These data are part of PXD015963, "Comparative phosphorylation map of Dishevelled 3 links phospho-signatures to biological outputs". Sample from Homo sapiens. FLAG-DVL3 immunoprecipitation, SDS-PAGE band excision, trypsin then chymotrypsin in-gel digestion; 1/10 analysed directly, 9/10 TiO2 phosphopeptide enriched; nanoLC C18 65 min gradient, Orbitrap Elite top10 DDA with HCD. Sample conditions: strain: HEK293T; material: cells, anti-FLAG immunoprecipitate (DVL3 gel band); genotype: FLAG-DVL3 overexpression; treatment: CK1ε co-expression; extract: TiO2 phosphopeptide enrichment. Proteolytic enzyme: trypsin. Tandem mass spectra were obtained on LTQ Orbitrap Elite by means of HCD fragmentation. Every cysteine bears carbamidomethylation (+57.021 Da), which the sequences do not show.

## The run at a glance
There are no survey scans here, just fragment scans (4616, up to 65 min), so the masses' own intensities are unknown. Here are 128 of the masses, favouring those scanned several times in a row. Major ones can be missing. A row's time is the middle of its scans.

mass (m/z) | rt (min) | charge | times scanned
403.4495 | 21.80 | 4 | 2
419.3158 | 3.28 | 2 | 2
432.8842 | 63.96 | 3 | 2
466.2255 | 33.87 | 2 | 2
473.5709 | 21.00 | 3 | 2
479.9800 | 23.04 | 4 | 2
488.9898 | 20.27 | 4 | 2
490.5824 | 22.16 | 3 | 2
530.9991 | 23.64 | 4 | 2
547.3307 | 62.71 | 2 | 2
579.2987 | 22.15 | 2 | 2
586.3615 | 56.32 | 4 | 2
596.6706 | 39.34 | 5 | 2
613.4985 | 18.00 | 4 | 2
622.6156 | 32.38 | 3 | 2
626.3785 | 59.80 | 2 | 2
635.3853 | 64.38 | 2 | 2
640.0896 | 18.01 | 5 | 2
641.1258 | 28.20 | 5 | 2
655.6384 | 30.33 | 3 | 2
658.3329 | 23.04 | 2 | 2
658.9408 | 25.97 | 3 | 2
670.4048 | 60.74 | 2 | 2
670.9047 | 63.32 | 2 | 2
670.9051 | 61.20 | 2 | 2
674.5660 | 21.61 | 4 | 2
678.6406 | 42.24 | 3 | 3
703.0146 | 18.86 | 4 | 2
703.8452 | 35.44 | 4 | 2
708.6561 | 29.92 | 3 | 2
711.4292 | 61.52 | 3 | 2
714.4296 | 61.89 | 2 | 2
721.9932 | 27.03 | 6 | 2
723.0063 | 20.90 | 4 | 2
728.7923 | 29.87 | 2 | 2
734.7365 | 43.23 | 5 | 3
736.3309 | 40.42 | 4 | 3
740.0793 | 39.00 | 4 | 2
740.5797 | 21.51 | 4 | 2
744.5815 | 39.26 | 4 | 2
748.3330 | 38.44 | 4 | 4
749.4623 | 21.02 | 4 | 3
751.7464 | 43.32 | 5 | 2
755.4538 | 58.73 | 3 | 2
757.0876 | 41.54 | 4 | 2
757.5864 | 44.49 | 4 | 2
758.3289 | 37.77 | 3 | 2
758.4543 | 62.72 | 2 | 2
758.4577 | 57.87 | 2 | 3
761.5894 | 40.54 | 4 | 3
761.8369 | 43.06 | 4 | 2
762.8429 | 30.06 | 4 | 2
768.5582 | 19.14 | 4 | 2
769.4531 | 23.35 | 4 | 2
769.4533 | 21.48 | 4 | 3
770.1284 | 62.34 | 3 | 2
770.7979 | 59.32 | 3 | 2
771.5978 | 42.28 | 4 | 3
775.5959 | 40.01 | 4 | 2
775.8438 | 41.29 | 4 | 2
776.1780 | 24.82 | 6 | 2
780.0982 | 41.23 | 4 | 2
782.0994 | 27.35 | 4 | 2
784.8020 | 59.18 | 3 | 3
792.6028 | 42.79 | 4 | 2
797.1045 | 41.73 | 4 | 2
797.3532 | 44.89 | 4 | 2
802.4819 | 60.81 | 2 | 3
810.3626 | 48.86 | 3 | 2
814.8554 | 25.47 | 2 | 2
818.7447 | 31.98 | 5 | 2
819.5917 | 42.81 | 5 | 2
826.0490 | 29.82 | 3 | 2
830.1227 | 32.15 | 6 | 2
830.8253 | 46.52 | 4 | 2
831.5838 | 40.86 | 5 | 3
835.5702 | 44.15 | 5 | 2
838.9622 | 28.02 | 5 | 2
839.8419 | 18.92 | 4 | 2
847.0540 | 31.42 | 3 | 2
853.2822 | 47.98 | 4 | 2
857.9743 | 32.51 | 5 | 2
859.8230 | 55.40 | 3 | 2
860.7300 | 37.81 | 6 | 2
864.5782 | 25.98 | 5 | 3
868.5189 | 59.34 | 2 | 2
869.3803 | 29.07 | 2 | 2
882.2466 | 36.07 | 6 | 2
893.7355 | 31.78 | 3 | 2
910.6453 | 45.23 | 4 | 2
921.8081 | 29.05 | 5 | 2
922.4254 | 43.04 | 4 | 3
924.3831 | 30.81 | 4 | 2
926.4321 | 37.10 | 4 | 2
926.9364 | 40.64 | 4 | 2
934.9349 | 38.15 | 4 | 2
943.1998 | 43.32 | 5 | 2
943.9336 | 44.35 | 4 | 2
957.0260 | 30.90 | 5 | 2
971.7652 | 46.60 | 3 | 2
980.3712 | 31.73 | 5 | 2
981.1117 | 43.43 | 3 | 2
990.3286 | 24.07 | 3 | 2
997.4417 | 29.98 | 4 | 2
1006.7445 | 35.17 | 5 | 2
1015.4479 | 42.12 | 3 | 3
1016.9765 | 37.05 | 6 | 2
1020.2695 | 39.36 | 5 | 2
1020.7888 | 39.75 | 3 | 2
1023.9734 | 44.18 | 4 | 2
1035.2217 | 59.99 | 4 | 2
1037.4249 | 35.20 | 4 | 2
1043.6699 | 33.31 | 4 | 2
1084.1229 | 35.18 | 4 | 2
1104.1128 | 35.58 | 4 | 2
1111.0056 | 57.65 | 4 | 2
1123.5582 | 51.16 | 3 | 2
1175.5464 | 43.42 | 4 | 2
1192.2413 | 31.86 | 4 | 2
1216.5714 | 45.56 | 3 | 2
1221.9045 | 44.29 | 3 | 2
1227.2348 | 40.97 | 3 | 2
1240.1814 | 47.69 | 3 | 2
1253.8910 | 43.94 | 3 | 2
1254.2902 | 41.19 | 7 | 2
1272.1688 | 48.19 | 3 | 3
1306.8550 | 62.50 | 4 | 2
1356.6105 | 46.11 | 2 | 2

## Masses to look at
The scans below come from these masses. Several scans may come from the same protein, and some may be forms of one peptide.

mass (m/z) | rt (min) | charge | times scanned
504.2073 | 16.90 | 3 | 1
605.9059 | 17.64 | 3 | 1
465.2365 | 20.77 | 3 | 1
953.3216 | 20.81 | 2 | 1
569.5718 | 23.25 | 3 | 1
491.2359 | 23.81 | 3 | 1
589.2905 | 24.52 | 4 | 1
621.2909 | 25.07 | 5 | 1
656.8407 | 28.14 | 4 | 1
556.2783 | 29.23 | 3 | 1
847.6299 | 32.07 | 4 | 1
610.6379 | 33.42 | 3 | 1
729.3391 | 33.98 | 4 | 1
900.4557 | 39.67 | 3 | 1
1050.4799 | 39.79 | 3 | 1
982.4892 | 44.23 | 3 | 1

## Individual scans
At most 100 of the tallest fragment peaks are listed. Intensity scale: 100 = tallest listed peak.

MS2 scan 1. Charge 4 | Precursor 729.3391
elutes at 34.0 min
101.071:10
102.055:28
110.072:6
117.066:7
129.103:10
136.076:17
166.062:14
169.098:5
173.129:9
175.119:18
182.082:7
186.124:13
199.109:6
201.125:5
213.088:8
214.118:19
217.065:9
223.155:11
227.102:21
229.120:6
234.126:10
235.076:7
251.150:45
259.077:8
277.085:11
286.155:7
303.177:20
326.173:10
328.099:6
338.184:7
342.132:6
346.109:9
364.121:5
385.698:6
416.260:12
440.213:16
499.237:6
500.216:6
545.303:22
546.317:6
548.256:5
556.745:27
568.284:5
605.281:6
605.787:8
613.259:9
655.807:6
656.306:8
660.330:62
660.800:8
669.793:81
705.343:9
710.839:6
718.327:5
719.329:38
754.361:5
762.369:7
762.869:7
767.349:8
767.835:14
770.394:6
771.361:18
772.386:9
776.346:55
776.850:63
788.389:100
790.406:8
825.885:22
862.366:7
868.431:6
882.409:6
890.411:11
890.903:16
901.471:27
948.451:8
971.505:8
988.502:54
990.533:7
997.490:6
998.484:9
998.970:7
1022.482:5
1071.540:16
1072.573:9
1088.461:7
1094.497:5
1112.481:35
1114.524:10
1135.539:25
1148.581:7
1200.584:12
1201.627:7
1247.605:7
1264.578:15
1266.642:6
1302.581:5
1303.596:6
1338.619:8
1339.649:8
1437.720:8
Best hit: LHSSKGEEEDPEVNVEM[Oxidation]SLQDEIQR (prob. 0.99)
From: WD repeat-containing protein 3 (WDR3, Q9UNX4)
Fragment assignments: y6 (788.389), b12^2 (669.793), b14^2 13C (776.850), y5 (660.330), b14^2 (776.346), y8 (988.502), b2 (251.150), b13^2 (719.329), b10 (1112.481), E immonium (102.055), y7 (901.471), b10^2 (556.745), y9 (1135.539), b15^2 (825.885), y4 (545.303), internal-PE (227.102), y2 (303.177), internal-VN (214.118), y1 (175.119), y6-17 (771.361), internal-PEVN (440.213), y9-64 (1071.540), y10 (1264.578), b14-17^2 (767.835), internal-KG (186.124), y3 (416.260), y10-64 (1200.584), b16^2 (890.411), a2 (223.155), internal-EM[Oxidation] (277.085), Q immonium (101.071), internal-PEV (326.173), internal-SL-28 (173.129), internal-M[Oxidation]S-18 (217.065), internal-EM[Oxidation]-18 (259.077), b14-18^2 (767.349), internal-DP (213.088), b11^2 13C (605.787), internal-M[Oxidation]S (235.076), y2-17 (286.155), b3 (338.184), b11^2 (605.281), internal-EV (229.120), H immonium (110.072), internal-PE-28 (199.109), internal-EDP (342.132), y6-18^2 (385.698), b9^2 (499.237), internal-SL (201.125)

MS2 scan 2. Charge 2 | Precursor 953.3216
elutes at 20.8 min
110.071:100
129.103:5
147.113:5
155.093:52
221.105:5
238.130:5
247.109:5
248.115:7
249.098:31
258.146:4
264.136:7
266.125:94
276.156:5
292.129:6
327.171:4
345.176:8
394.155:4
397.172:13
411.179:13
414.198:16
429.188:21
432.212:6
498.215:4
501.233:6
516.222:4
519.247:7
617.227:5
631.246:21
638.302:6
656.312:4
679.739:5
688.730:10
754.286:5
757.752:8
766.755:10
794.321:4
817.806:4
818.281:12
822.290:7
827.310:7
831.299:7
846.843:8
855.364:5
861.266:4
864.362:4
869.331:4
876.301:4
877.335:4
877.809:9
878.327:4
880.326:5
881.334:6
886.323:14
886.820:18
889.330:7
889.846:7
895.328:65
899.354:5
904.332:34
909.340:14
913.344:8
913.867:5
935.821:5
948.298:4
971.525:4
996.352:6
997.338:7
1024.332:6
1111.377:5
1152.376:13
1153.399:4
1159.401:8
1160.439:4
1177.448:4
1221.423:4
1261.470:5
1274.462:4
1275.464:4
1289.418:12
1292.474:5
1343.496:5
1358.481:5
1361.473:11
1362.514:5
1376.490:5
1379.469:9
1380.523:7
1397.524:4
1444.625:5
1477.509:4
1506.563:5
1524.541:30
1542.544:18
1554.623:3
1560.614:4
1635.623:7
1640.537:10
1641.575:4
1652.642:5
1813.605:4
Best hit: HQYSDYDY[Phospho]HSSS[Phospho]EK (prob. 0.80); alternatively HQYSDYDY[Phospho]HSS[Phospho]SEK (prob. 0.15)
From: Tight junction protein 2 (TJP2, Q9UDY2)
Fragment assignments (first sequence): H immonium (110.071), b2 (266.125), p-98^2 (904.332), b2-17 (249.098), b5 (631.246), b3 (429.188), y12-98 (1542.544), b7 (909.340), b8 (1152.376), b3-18 (411.179), b9 (1289.418), y12 (1640.537), b10^2 (688.730), b12-98^2 (766.755), y11-98 (1379.469), y3-98 (345.176), y5-98 (519.247), b2-18 (248.115), internal-QY-28 (264.136), y4-98 (432.212), internal-QY (292.129), y1-18 (129.103), y1 (147.113), y5 (617.227), a2 (238.130), y2 (276.156), y6 (754.286), b10-18^2 (679.739), b6 (794.321), y2-18 (258.146), b4-18 (498.215), b4 (516.222), y6-98 (656.312)

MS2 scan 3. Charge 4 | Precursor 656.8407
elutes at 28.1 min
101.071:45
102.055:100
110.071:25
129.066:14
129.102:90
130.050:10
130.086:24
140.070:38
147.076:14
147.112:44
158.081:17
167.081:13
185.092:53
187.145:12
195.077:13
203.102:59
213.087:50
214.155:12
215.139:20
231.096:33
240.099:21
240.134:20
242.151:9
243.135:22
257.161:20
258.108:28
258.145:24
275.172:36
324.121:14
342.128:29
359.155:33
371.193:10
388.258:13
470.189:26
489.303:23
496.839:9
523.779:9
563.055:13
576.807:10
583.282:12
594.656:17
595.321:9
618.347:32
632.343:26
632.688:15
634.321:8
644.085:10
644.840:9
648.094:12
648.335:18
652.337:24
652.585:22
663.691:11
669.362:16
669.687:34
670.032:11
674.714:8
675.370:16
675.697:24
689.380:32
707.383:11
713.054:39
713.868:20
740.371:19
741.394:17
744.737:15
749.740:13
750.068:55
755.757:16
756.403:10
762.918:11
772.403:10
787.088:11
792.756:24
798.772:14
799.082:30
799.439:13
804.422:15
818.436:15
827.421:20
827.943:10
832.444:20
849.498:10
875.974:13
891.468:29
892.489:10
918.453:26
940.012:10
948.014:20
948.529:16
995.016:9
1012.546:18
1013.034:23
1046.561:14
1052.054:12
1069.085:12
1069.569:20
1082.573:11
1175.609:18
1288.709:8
Best hit: ETEQLEIKEVHIEKNDAETLQK (prob. 0.99)
From: Condensin complex subunit 3 (NCAPG, Q9BPX3)
Fragment assignments: a1 (102.055), y1-18 (129.102), a2 (203.102), b2-18 (213.087), Q immonium (101.071), y1 (147.112), y18^3 (713.054), y2 (275.172), internal-TEQ (359.155), b2 (231.096), y6 (689.380), y5 (618.347), y15^2 (891.468), b3-18 (342.128), internal-EQ (258.108), b4-18 (470.189), y8 (918.453), y16^3 (632.343), H immonium (110.071), y2-17 (258.145), y1-17 (130.086), p-18^4 (652.337), y4 (489.303), internal-LE (243.135), p-17^4 (652.585), internal-EQ-18 (240.099), y16^2 (948.014), y2-18 (257.161), y14^2 (827.421), internal-TL (215.139), y21^3 (832.444), y17^2 (1012.546), y10 (1175.609), y15^3 (594.656), y17^3 (675.370), y7 (804.422), y14-18^2 (818.436), y9 (1046.561), y3 (388.258), internal-QL-28 (214.155), y18^2 (1069.085), b5-18 (583.282), internal-TL-28 (187.145), y13^2 (762.918), internal-EQL (371.193), internal-QL (242.151), y11^2 (644.840), b17-18^2 (995.016), y9^2 (523.779)

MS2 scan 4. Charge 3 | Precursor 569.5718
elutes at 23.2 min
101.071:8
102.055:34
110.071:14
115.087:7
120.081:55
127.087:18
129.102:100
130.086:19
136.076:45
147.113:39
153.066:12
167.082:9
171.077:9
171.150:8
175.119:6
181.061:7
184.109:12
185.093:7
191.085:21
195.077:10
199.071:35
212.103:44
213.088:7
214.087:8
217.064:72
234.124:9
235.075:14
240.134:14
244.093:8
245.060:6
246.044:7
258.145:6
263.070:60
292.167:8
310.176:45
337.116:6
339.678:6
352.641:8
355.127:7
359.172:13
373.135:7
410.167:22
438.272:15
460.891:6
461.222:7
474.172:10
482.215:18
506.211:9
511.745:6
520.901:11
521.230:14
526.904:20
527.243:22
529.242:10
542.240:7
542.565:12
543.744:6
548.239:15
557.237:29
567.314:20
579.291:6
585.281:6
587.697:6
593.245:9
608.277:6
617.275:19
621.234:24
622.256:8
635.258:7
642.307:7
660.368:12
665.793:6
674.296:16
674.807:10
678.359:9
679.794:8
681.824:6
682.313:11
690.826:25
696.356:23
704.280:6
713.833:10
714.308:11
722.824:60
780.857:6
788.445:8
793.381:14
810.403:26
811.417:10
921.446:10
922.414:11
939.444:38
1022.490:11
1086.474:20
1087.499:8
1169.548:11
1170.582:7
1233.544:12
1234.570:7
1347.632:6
Best hit: M[Oxidation]DPNFM[Oxidation]ENEEKYK (prob. 0.99)
From: Pre-mRNA-splicing factor CWC22 homolog (CWC22, Q9HCG8)
Fragment assignments: y1-18 (129.102), y11^2 (722.824), b2 (263.070), F immonium (120.081), Y immonium (136.076), y2 (310.176), internal-PN (212.103), y1 (147.113), y7 (939.444), b2-64 (199.071), E immonium (102.055), b5-64 (557.237), y6 (810.403), y11-64^2 (690.826), b5 (621.234), y5 (696.356), b4-64 (410.167), y8 (1086.474), y4 (567.314), y1-17 (130.086), y9^2 (617.275), y11^3 (482.215), y10^2 (674.296), y3 (438.272), p-64^3 (548.239), internal-EK-18 (240.134), a2 (235.075), y6-17 (793.381), internal-PNF (359.172), y9 (1233.544), internal-PN-28 (184.109), y11-17^2 (714.308), y9-64 (1169.548), y7-17 (922.414), b4 (474.172), internal-PNFM[Oxidation] (506.211), internal-EN (244.093), y2-18 (292.167), internal-ENE-18 (355.127), y7-18^2 (461.222), internal-ENE (373.135), internal-DP-28 (185.093), internal-DP (213.088), y8^2 (543.744), b2-18 (245.060), y10-17^2 (665.793), y9-18^2 (608.277), internal-EK (258.145), y9-64^2 (585.281), y8-64^2 (511.745), y5-18^2 (339.678)

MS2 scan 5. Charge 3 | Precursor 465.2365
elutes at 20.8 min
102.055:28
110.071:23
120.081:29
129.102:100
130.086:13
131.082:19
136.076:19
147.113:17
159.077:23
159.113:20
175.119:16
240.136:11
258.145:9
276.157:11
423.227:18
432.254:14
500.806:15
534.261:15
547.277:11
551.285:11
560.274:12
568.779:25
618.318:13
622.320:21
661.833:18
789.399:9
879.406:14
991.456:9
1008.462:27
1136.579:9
Best hit: ASVKEQEAQFEK (prob. 0.99)
From: Catenin delta-1 (CTNND1, O60716)
Fragment assignments: y1-18 (129.102), F immonium (120.081), E immonium (102.055), y8 (1008.462), y9^2 (568.779), b2 (159.077), y5 (622.320), a2 (131.082), y11^2 (661.833), y3 (423.227), y1 (147.113), y4-17 (534.261), y7 (879.406), y1-17 (130.086), y10^2 (618.318), y9-17^2 (560.274), y4 (551.285), y2 (276.157), b3-18 (240.136), y8-17 (991.456), y9 (1136.579), b3 (258.145)

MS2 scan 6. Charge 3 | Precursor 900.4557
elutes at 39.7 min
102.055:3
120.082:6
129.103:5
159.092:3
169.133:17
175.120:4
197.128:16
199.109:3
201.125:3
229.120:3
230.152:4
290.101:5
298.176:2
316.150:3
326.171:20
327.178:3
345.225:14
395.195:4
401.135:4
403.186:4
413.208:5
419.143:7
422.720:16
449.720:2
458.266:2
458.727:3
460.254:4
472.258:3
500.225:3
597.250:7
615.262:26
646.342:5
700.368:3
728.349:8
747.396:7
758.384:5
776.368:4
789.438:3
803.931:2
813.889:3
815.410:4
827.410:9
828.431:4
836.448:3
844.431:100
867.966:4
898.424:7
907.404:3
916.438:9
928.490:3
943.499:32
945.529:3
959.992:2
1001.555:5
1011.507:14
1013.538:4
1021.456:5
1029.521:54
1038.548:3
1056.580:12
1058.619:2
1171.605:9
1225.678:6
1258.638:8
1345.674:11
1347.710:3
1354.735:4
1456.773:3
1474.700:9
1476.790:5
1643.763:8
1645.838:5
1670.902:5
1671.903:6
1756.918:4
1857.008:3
Best hit: TKVENGEGTIPVESSDIVPTWDGIR (prob. 0.99)
From: Double-stranded RNA-specific adenosine deaminase (ADAR, P55265)
Fragment assignments: y7 (844.431), b10 (1029.521), y8 (943.499), internal-PVESSD (615.262), internal-PVE (326.171), internal-PV-28 (169.133), y7^2 (422.720), internal-PV (197.128), y3 (345.225), b10-18 (1011.507), y9 (1056.580), y12 (1345.674), y7-17 (827.410), b9 (916.438), y10 (1171.605), y13 (1474.700), y11 (1258.638), b16 (1643.763), b9-18 (898.424), internal-ESSD (419.143), y5 (646.342), internal-SSD (290.101), y1 (175.120), y4 (460.254), b2 (230.152), E immonium (102.055), b9^2 (458.727), y8^2 (472.258), internal-VE-28 (201.125), W immonium (159.092), internal-VE (229.120), b16-17^2 (813.889), internal-VES (316.150), internal-PT (199.109), b9-18^2 (449.720), internal-VPT (298.176), b4 (458.266)

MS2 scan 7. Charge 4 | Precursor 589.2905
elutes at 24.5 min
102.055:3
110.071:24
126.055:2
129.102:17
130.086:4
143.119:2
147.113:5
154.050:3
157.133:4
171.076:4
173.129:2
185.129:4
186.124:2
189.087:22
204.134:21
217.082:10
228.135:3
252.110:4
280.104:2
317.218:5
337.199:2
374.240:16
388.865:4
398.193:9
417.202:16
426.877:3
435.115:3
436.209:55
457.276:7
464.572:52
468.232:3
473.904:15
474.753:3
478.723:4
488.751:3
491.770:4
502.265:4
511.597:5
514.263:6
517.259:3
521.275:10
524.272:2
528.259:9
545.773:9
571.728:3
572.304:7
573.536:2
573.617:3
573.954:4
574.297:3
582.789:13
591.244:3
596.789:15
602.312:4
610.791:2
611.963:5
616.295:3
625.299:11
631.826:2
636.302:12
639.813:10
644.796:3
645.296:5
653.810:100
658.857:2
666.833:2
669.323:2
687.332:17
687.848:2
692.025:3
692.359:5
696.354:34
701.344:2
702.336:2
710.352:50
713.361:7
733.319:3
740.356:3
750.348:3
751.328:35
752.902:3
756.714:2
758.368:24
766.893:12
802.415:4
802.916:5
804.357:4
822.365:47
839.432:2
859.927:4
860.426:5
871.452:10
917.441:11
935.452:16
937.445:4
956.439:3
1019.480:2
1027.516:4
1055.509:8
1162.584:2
Best hit: SEKDRPENVHGGILADDM[Oxidation]GLGK (prob. 0.99)
From: Helicase-like transcription factor (HLTF, Q14527)
Fragment assignments: b12^2 (653.810), b12^3 (436.209), b13^2 (710.352), y8 (822.365), y7 (751.328), H immonium (110.071), y8-64 (758.368), a2 (189.087), y2 (204.134), y7-64 (687.332), y1-18 (129.102), y9 (935.452), b11^3 (417.202), y4 (374.240), b13^3 (473.904), b10^2 (596.789), y6 (636.302), b14^2 (766.893), b11^2 (625.299), b17^2 (917.441), y9-64 (871.452), b2 (217.082), y5 (521.275), b10^3 (398.193), b9^2 (528.259), b9 (1055.509), b6 (713.361), y6-64 (572.304), y5-64 (457.276), y3 (317.218), b15^2 13C (802.916), y1 (147.113), b12-17^2 (645.296), b16^2 13C (860.426), b14^3 (511.597), b17^3 (611.963), y8-18 (804.357), internal-LA-28 (157.133), a9 (1027.516), b15^2 (802.415), internal-HGG (252.110), b16^2 (859.927), y1-17 (130.086), internal-LA (185.129), b8^2 (478.723), b16^3 13C (573.954), y9^2 (468.232), internal-DDM[Oxidation]G (435.115), internal-GGI (228.135), b8 (956.439), b16^3 (573.617), E immonium (102.055), y7-18 (733.319), b13-18^2 (701.344), y2-18 (186.124), y12 (1162.584)

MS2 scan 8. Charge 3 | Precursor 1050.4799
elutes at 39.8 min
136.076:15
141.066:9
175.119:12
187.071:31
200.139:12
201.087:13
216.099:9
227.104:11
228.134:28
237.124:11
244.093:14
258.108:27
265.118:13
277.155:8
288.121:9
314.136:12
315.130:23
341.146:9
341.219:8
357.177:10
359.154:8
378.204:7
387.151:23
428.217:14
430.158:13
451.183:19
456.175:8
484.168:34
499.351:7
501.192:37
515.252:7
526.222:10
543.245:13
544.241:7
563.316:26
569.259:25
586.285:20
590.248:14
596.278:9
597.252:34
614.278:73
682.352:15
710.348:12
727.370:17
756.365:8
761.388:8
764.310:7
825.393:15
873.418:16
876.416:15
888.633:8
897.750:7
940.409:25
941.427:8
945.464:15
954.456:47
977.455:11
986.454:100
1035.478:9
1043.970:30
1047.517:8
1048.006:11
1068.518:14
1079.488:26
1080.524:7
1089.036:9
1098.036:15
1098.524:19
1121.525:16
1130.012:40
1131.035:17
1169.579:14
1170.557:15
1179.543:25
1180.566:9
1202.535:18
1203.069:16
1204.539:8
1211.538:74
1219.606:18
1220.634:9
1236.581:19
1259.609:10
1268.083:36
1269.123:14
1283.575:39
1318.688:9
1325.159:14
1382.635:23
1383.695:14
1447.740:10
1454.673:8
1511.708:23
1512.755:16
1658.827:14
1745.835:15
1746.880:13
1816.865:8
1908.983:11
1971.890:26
Best hit: ADAENLIYTADPESFEVNTKDM[Oxidation]DSTLSR with an M+1 precursor (prob. 0.99)
From: Protein ECT2 (ECT2, Q9H8V3)
Fragment assignments: y17^2 (986.454), y21^2 (1211.538), b6 (614.278), y17-64^2 (954.456), y20^2 (1130.012), y11 (1283.575), b5 (501.192), y22^2 (1268.083), b5-17 (484.168), b6-17 (597.252), b2 (187.071), y18^2 (1043.970), internal-NL (228.134), b3 (258.108), y5 (563.316), y17 (1971.890), y19^2 (1079.488), y8 (940.409), y21-64^2 (1179.543), b4 (387.151), y13 (1511.708), internal-AEN (315.130), y12 (1382.635), a6 (586.285), internal-YTAD (451.183), y21-18^2 (1202.535), b7 (727.370), y15^2 (873.418), y15 (1745.835), Y immonium (136.076), y7 (825.393), y9 (1068.518), internal-EN (244.093), internal-PESFE (590.248), internal-AENL (428.217), internal-DAEN (430.158), internal-YT (265.118), internal-AE (201.087), internal-NL-28 (200.139), b7-17 (710.348), y1 (175.119), internal-PES (314.136), y17-18^2 (977.455), internal-YT-28 (237.124), internal-PE (227.104), internal-ENL (357.177), internal-TAD (288.121), b6-18 (596.278), internal-NT (216.099), y13^2 (756.365), internal-NLI (341.219), internal-IY (277.155), internal-IYT (378.204)

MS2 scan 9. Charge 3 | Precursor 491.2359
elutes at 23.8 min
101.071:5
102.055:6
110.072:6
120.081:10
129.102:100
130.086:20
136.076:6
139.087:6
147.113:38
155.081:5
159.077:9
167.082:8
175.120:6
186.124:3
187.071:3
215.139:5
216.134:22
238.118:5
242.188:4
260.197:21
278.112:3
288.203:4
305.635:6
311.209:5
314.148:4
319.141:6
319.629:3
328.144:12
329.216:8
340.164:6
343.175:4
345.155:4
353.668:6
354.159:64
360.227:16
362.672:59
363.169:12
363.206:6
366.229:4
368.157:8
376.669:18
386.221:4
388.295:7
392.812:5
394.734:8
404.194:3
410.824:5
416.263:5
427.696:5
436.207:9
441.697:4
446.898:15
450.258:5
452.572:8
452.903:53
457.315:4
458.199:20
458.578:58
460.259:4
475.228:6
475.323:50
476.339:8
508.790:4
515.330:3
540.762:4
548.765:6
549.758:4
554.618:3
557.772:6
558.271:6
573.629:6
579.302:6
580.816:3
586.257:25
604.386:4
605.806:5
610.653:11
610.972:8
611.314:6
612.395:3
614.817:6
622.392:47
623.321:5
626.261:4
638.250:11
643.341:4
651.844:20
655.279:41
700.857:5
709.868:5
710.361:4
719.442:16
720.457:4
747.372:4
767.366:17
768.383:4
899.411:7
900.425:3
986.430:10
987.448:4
Best hit: ADRDQS[Phospho]PFSKIK (prob. 0.99)
From: Peptidyl-prolyl cis-trans isomerase G (PPIG, Q13427)
Fragment assignments: y1-18 (129.102), p-98^3 (458.578), y4 (475.323), y5 (622.392), b6-98 (655.279), y1 (147.113), b5 (586.257), internal-SK (216.134), y2 (260.197), y1-17 (130.086), b4 (458.199), y11-98^2 (651.844), b7-98^2 (376.669), y6^2 (360.227), y6 (719.442), b6-98^2 (328.144), b9-98 (986.430), F immonium (120.081), a2 (159.077), internal-SKI (329.216), y7-98^2 (394.734), y3 (388.295), b8-98 (899.411), b10-98^2 13C (558.271), internal-FSK (363.206), b10-98^2 (557.772), internal-SKI-18 (311.209), Q immonium (101.071), y4-18 (457.315), y2-18 (242.188), y5-18 (604.386), internal-PFSK (460.259), b3 (343.175), b2 (187.071)

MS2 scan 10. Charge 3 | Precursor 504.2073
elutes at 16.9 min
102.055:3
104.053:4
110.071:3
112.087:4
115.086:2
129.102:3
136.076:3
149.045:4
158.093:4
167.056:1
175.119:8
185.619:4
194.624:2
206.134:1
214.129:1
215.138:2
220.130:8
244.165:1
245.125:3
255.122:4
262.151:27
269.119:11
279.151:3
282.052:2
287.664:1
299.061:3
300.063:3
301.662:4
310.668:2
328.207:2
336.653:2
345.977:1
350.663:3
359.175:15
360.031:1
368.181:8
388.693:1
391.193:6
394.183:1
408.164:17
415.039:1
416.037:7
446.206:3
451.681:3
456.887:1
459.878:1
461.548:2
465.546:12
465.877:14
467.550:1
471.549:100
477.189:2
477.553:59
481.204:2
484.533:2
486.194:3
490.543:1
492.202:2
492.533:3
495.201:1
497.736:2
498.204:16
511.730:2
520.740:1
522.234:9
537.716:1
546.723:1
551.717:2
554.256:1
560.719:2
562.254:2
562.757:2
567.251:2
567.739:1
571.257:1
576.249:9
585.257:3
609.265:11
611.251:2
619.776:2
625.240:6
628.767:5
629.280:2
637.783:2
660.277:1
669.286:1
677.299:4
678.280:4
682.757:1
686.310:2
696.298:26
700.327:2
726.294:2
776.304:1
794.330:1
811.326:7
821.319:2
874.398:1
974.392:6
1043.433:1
Best hit: RGRS[Phospho]YDSSMESR (prob. 0.99)
From: Pre-mRNA-splicing factor CWC22 homolog (CWC22, Q9HCG8)
Fragment assignments: p-98^3 (471.549), y2 (262.151), y6 (696.298), b6^2 (408.164), p-18^3 (498.204), b6-98^2 (359.175), b4^2 (269.119), y5 (609.265), b10-98^2 (576.249), y4 (522.234), y1 (175.119), b4-98^2 (220.130), y7 (811.326), y8 (974.392), y3 (391.193), b10^2 (625.240), y11-98^2 (628.767), b3^2 (185.619), y6-18 (678.280), y1-17 (158.093), M immonium (104.053), b5-98^2 (301.662), R-17 immonium (112.087), E immonium (102.055), b7^2 (451.681), Y immonium (136.076), b8-98^2 (446.206), b8-18^2 (486.194), y2-17 (245.125), b9-18^2 (551.717), b9-98^2 (511.730), b9^2 (560.719), b8^2 (495.201), b2 (214.129)

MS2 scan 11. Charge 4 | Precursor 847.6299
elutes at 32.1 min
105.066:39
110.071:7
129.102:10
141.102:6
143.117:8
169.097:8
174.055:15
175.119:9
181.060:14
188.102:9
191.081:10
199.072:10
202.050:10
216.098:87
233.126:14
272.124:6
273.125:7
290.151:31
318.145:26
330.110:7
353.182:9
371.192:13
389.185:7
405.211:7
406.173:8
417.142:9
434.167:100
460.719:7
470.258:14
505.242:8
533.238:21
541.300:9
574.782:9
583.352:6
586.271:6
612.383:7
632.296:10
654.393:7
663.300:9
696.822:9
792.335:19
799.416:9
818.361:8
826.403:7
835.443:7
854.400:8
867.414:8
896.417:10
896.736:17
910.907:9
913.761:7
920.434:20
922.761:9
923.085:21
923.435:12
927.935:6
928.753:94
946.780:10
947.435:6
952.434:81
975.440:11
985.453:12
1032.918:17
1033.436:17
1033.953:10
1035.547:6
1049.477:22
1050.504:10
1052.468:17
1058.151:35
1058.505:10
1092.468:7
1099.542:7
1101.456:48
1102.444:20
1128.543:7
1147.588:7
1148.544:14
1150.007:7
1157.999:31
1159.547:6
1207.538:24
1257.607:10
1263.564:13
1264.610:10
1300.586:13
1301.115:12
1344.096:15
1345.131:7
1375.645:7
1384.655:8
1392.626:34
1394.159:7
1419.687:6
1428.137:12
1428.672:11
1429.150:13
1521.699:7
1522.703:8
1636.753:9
Best hit: SQW[Dioxidation]VAPSSVVLHDEGQNEEDVEKEEETER (prob. 0.90)
From: Exosome complex exonuclease RRP44 (DIS3, Q9Y2L1)
Fragment assignments: b3 (434.167), y24^3 (928.753), b2 (216.098), y25^3 (952.434), y18^2 (1101.456), y27^3 (1058.151), y11 (1392.626), internal-W[Dioxidation]V-28 (290.151), y19^2 (1157.999), internal-W[Dioxidation]V (318.145), y20^2 (1207.538), y8 (1049.477), b4 (533.238), y7 (920.434), y6 (792.335), y17^2 (1032.918), y23^2 (1344.096), y9 (1148.544), internal-PSSV (371.192), y22^2 (1300.586), y10 (1263.564), y26^3 (985.453), y25^2 (1428.137), y10^2 (632.296), y23^3 (896.417), b2-17 (199.072), y15^2 (910.907), y9^2 (574.782), a2 (188.102), b3-17 (417.142), y5 (663.300), y11^2 (696.822), y1 (175.119), internal-AP (169.097), a3 (406.173), y13^2 (818.361), a4 (505.242), internal-W[Dioxidation]VA (389.185), H immonium (110.071), y7^2 (460.719), y3 (405.211), y18-18^2 (1092.468), internal-AP-28 (141.102), b5-18 (586.271), internal-PSS (272.124)

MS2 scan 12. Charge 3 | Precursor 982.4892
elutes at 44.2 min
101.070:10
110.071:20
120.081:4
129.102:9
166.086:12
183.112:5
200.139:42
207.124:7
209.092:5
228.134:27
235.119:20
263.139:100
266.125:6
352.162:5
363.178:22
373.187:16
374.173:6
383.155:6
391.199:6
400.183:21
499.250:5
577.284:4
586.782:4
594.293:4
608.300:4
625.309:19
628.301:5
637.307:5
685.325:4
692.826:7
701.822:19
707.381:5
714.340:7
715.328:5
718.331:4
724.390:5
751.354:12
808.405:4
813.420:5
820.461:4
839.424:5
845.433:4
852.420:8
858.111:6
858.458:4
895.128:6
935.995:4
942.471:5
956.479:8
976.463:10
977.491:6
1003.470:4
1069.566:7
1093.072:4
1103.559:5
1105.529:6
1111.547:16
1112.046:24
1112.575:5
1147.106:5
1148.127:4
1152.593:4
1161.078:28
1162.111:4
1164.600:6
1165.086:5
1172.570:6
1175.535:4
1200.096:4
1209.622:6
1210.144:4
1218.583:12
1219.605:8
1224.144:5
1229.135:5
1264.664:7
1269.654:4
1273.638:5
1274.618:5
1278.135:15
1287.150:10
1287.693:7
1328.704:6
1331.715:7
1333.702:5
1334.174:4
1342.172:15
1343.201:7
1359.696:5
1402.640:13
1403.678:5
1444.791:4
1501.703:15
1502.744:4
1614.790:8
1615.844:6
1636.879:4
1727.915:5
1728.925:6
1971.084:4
Best hit: NLGDVGEKETETEVLLLEHDVPHQPF (prob. 0.99)
From: Exosome complex exonuclease RRP44 (DIS3, Q9Y2L1)
Fragment assignments: y2 (263.139), a2 (200.139), b21^2 (1161.078), b2 (228.134), b20^2 13C (1112.046), internal-PHQ (363.178), b4 (400.183), H immonium (110.071), internal-PH (235.119), b13^2 (701.822), y5 (625.309), b20^2 (1111.547), y3-18 (373.187), b14 (1501.703), b24^2 (1342.172), b23^2 (1278.135), b13 (1402.640), y1 (166.086), b14^2 (751.354), y10 (1218.583), Q immonium (101.070), y8 (976.463), b15 (1614.790), internal-PH-28 (207.124), b13-18^2 (692.826), b22^2 (1209.622), y3 (391.199), b4-17 (383.155), internal-HQ (266.125), y3-17 (374.173), y6 (724.390), b12^2 (637.307), b5 (499.250), internal-HDV (352.162), b8 (813.420), b9 (942.471), b12-18^2 (628.301), y22^2 (1273.638), b7 (685.325), F immonium (120.081), b11^2 (586.782)

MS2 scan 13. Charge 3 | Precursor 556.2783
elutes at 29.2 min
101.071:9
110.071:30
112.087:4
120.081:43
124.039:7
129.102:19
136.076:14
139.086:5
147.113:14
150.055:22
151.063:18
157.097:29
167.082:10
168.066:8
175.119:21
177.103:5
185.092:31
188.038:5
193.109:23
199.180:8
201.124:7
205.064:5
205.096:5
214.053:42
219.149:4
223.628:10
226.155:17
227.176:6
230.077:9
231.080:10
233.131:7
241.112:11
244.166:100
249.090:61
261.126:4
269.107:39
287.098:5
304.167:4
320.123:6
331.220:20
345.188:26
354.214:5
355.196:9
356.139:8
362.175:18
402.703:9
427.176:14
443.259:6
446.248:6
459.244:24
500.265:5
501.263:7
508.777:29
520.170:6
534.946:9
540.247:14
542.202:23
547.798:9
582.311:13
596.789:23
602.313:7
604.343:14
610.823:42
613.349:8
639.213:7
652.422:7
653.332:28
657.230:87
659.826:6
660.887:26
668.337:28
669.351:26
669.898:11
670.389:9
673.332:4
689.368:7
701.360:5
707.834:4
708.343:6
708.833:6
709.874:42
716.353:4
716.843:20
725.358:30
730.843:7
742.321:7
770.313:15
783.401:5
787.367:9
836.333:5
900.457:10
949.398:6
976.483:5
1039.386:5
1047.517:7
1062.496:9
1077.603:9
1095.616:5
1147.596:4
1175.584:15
Best hit: TM[Oxidation]LLLSRS[Phospho]PEAQPK (prob. 0.80); alternatively TM[Oxidation]LLLS[Phospho]RSPEAQPK (prob. 0.20)
From: Double-stranded RNA-specific adenosine deaminase (ADAR, P55265)
Fragment assignments (first sequence): y2 (244.166), b2 (249.090), y12^2 (709.874), b2-64 (185.092), y11^2 (653.332), y12-98^2 (660.887), y6 (669.351), y10^2 (596.789), y1-18 (129.102), b3 (362.175), y2-18 (226.155), y11-98^2 (604.343), y9^2 (540.247), y1 (147.113), b2-18 (231.080), Q immonium (101.071), p-64^3 (534.946), y3-17 (355.196), y10-98^2 (547.798), y4 (443.259), y3-18 (354.214), y12-17^2 (701.360), R-17 immonium (112.087)

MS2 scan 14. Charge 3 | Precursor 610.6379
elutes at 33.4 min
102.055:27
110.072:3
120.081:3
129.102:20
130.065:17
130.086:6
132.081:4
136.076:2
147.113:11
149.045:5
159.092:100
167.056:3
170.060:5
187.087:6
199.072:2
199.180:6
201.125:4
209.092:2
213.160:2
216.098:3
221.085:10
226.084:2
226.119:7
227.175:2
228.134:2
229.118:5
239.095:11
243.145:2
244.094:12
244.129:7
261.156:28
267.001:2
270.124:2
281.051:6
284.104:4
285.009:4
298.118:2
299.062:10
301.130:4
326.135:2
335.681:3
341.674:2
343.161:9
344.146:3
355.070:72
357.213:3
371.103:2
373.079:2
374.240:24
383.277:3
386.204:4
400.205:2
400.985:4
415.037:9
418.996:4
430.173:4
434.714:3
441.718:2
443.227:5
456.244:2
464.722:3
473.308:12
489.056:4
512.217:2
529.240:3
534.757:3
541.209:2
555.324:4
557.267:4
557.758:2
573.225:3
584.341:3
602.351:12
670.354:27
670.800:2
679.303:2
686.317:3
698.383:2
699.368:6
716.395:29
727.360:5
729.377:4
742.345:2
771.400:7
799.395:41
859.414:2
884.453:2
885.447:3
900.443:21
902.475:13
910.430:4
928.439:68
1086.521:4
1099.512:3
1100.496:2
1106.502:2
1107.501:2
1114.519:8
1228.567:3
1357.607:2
Best hit: IIRGDDEEWNEVLNK (prob. 0.99)
From: RNA cytidine acetyltransferase (NAT10, Q9H0A0)
Fragment assignments: W immonium (159.092), b8 (928.439), b7 (799.395), y6 (716.395), y2 (261.156), b6 (670.354), E immonium (102.055), y3 (374.240), a8 (900.443), y1-18 (129.102), y7 (902.475), y4 (473.308), internal-NE (244.094), y5 (602.351), y1 (147.113), internal-NEV (343.161), b9 (1114.519), a7 (771.400), y2-17 (244.129), y6-17 (699.368), a2 (199.180), y1-17 (130.086), y7-17^2 (443.227), internal-EV (229.118), a9 (1086.521), internal-WN (301.130), b5 (555.324), internal-EWN (430.173), internal-EV-28 (201.125), b8-18 (910.430), y3-17 (357.213), y7-17 (885.447), b8^2 (464.722), internal-NE-28 (216.098), b3 (383.277), internal-WNEV (529.240), b6^2 (335.681), b10 (1228.567), y5-18 (584.341), y6-18 (698.383), b9^2 (557.758), internal-NEVL (456.244), b11^2 (679.303), b11 (1357.607), internal-LN (228.134), b2 (227.175), internal-VL (213.160), internal-NE-18 (226.084), b7^2 (400.205), y2-18 (243.145)

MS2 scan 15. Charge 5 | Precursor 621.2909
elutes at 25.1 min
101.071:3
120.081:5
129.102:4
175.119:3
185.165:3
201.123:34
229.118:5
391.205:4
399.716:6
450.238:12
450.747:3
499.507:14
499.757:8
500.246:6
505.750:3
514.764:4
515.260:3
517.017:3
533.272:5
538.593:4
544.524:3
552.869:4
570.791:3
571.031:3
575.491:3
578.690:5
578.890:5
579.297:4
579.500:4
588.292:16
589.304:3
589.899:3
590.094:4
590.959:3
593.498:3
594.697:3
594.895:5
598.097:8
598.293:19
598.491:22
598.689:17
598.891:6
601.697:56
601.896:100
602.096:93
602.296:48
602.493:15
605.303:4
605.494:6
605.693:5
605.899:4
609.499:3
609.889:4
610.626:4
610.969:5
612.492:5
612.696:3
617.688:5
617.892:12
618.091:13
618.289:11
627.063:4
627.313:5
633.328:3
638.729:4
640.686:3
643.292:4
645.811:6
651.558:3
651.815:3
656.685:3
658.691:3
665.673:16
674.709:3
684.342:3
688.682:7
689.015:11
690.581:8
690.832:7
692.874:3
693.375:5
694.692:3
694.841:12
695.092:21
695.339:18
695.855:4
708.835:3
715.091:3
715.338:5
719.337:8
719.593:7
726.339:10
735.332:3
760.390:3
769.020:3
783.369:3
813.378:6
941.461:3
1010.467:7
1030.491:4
Best hit: DLDRPESQS[Phospho]PKRPPEDFETPSGERPR (prob. 0.95)
From: General transcription factor 3C polypeptide 2 (GTF3C2, Q8WUA4)
Fragment assignments: p-98^5 13C (601.896), p-98^5 13C2 (602.096), p-98^5 (601.697), p-98^5 13C3 (602.296), a2 (201.123), y17^3 (665.673), y10^2 (588.292), p-17^5 13C (618.091), p-17^5 (617.892), y8^2 (450.238), p-17^5 13C2 (618.289), b6 (726.339), b9-98 (1010.467), y7^2 (399.716), b7 (813.378), y11^2 (645.811), b4 (500.246), F immonium (120.081), b2 (229.118), p-18^5 (617.688), b5-18 (579.297), y14^3 (538.593), y7-17^2 (391.205), y9^2 (514.764), b16^3 (643.292), y9-18^2 (505.750), Q immonium (101.071), y16^3 (633.328), y6-17 (684.342), y1 (175.119), b18^3 (735.332), b19^3 (769.020)

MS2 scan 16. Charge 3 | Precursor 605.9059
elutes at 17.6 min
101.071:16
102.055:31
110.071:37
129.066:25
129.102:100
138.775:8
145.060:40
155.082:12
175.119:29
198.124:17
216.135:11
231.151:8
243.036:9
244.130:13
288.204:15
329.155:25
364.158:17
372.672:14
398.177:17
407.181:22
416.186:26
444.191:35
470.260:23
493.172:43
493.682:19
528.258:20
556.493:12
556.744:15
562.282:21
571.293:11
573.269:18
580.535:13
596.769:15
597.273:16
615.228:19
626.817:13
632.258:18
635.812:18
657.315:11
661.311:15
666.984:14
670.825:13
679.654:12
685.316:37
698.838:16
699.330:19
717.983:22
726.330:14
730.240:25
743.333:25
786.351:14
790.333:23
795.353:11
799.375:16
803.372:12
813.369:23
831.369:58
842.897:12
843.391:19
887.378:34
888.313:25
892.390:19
Best hit: KFDHESSPGTDEDKS[Phospho]G (prob. 0.90)
From: Peptidyl-prolyl cis-trans isomerase G (PPIG, Q13427)
Fragment assignments: b7 (831.369), y9^2 (493.172), y2-98 (145.060), H immonium (110.071), y9-98^2 (444.191), y9-98 (887.378), E immonium (102.055), b7^2 (416.186), y6 (730.240), y8 (888.313), b5^2 (329.155), b7-18 (813.369), y8-98 (790.333), b7-18^2 (407.181), b4 (528.258), internal-PGTDED (615.228), y6-98 (632.258), b6-17^2 (364.158), b6-18 (726.330), b6^2 (372.672), a7 (803.372), b5 (657.315), y2 (243.036)

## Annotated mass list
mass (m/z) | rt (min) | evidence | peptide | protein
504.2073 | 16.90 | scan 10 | RGRS[Phospho]YDSSMESR | CWC22
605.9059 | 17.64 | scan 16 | KFDHESSPGTDEDKS[Phospho]G | PPIG
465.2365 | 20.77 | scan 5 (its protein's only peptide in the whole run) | ASVKEQEAQFEK | CTNND1 (rests on one peptide)
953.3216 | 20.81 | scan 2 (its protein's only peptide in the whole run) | HQYSDYDY[Phospho]HSSS[Phospho]EK (site uncertain) | TJP2 (rests on one peptide)
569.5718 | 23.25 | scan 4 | M[Oxidation]DPNFM[Oxidation]ENEEKYK | CWC22
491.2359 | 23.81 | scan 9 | ADRDQS[Phospho]PFSKIK | PPIG
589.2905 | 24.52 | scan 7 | SEKDRPENVHGGILADDM[Oxidation]GLGK | HLTF
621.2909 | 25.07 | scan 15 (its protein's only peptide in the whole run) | DLDRPESQS[Phospho]PKRPPEDFETPSGERPR | GTF3C2 (rests on one peptide)
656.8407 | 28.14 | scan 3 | ETEQLEIKEVHIEKNDAETLQK | NCAPG
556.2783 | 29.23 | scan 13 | TM[Oxidation]LLLSRS[Phospho]PEAQPK (site uncertain) | ADAR
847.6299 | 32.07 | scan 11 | SQW[Dioxidation]VAPSSVVLHDEGQNEEDVEKEEETER | DIS3
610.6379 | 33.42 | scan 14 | IIRGDDEEWNEVLNK | NAT10
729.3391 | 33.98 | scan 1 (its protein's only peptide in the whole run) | LHSSKGEEEDPEVNVEM[Oxidation]SLQDEIQR | WDR3 (rests on one peptide)
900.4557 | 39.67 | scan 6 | TKVENGEGTIPVESSDIVPTWDGIR | ADAR
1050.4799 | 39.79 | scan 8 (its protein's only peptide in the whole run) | ADAENLIYTADPESFEVNTKDM[Oxidation]DSTLSR with an M+1 precursor | ECT2 (rests on one peptide)
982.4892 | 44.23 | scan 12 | NLGDVGEKETETEVLLLEHDVPHQPF | DIS3

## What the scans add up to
- Scans 4 and 10: 2 peptides of Pre-mRNA-splicing factor CWC22 homolog (CWC22, Q9HCG8). These scans cover residues 58-69 and 387-399 of its 908 residues.
- Scans 6 and 13: 2 peptides of Double-stranded RNA-specific adenosine deaminase (ADAR, P55265). These scans cover residues 818-831 and 1002-1026 of its 1226 residues.
- Scans 9 and 16: 2 peptides of Peptidyl-prolyl cis-trans isomerase G (PPIG, Q13427). These scans cover residues 682-693 and 739-754 of its 754 residues.
- Scans 11 and 12: 2 peptides of Exosome complex exonuclease RRP44 (DIS3, Q9Y2L1). These scans cover residues 300-328 and 419-444 of its 958 residues.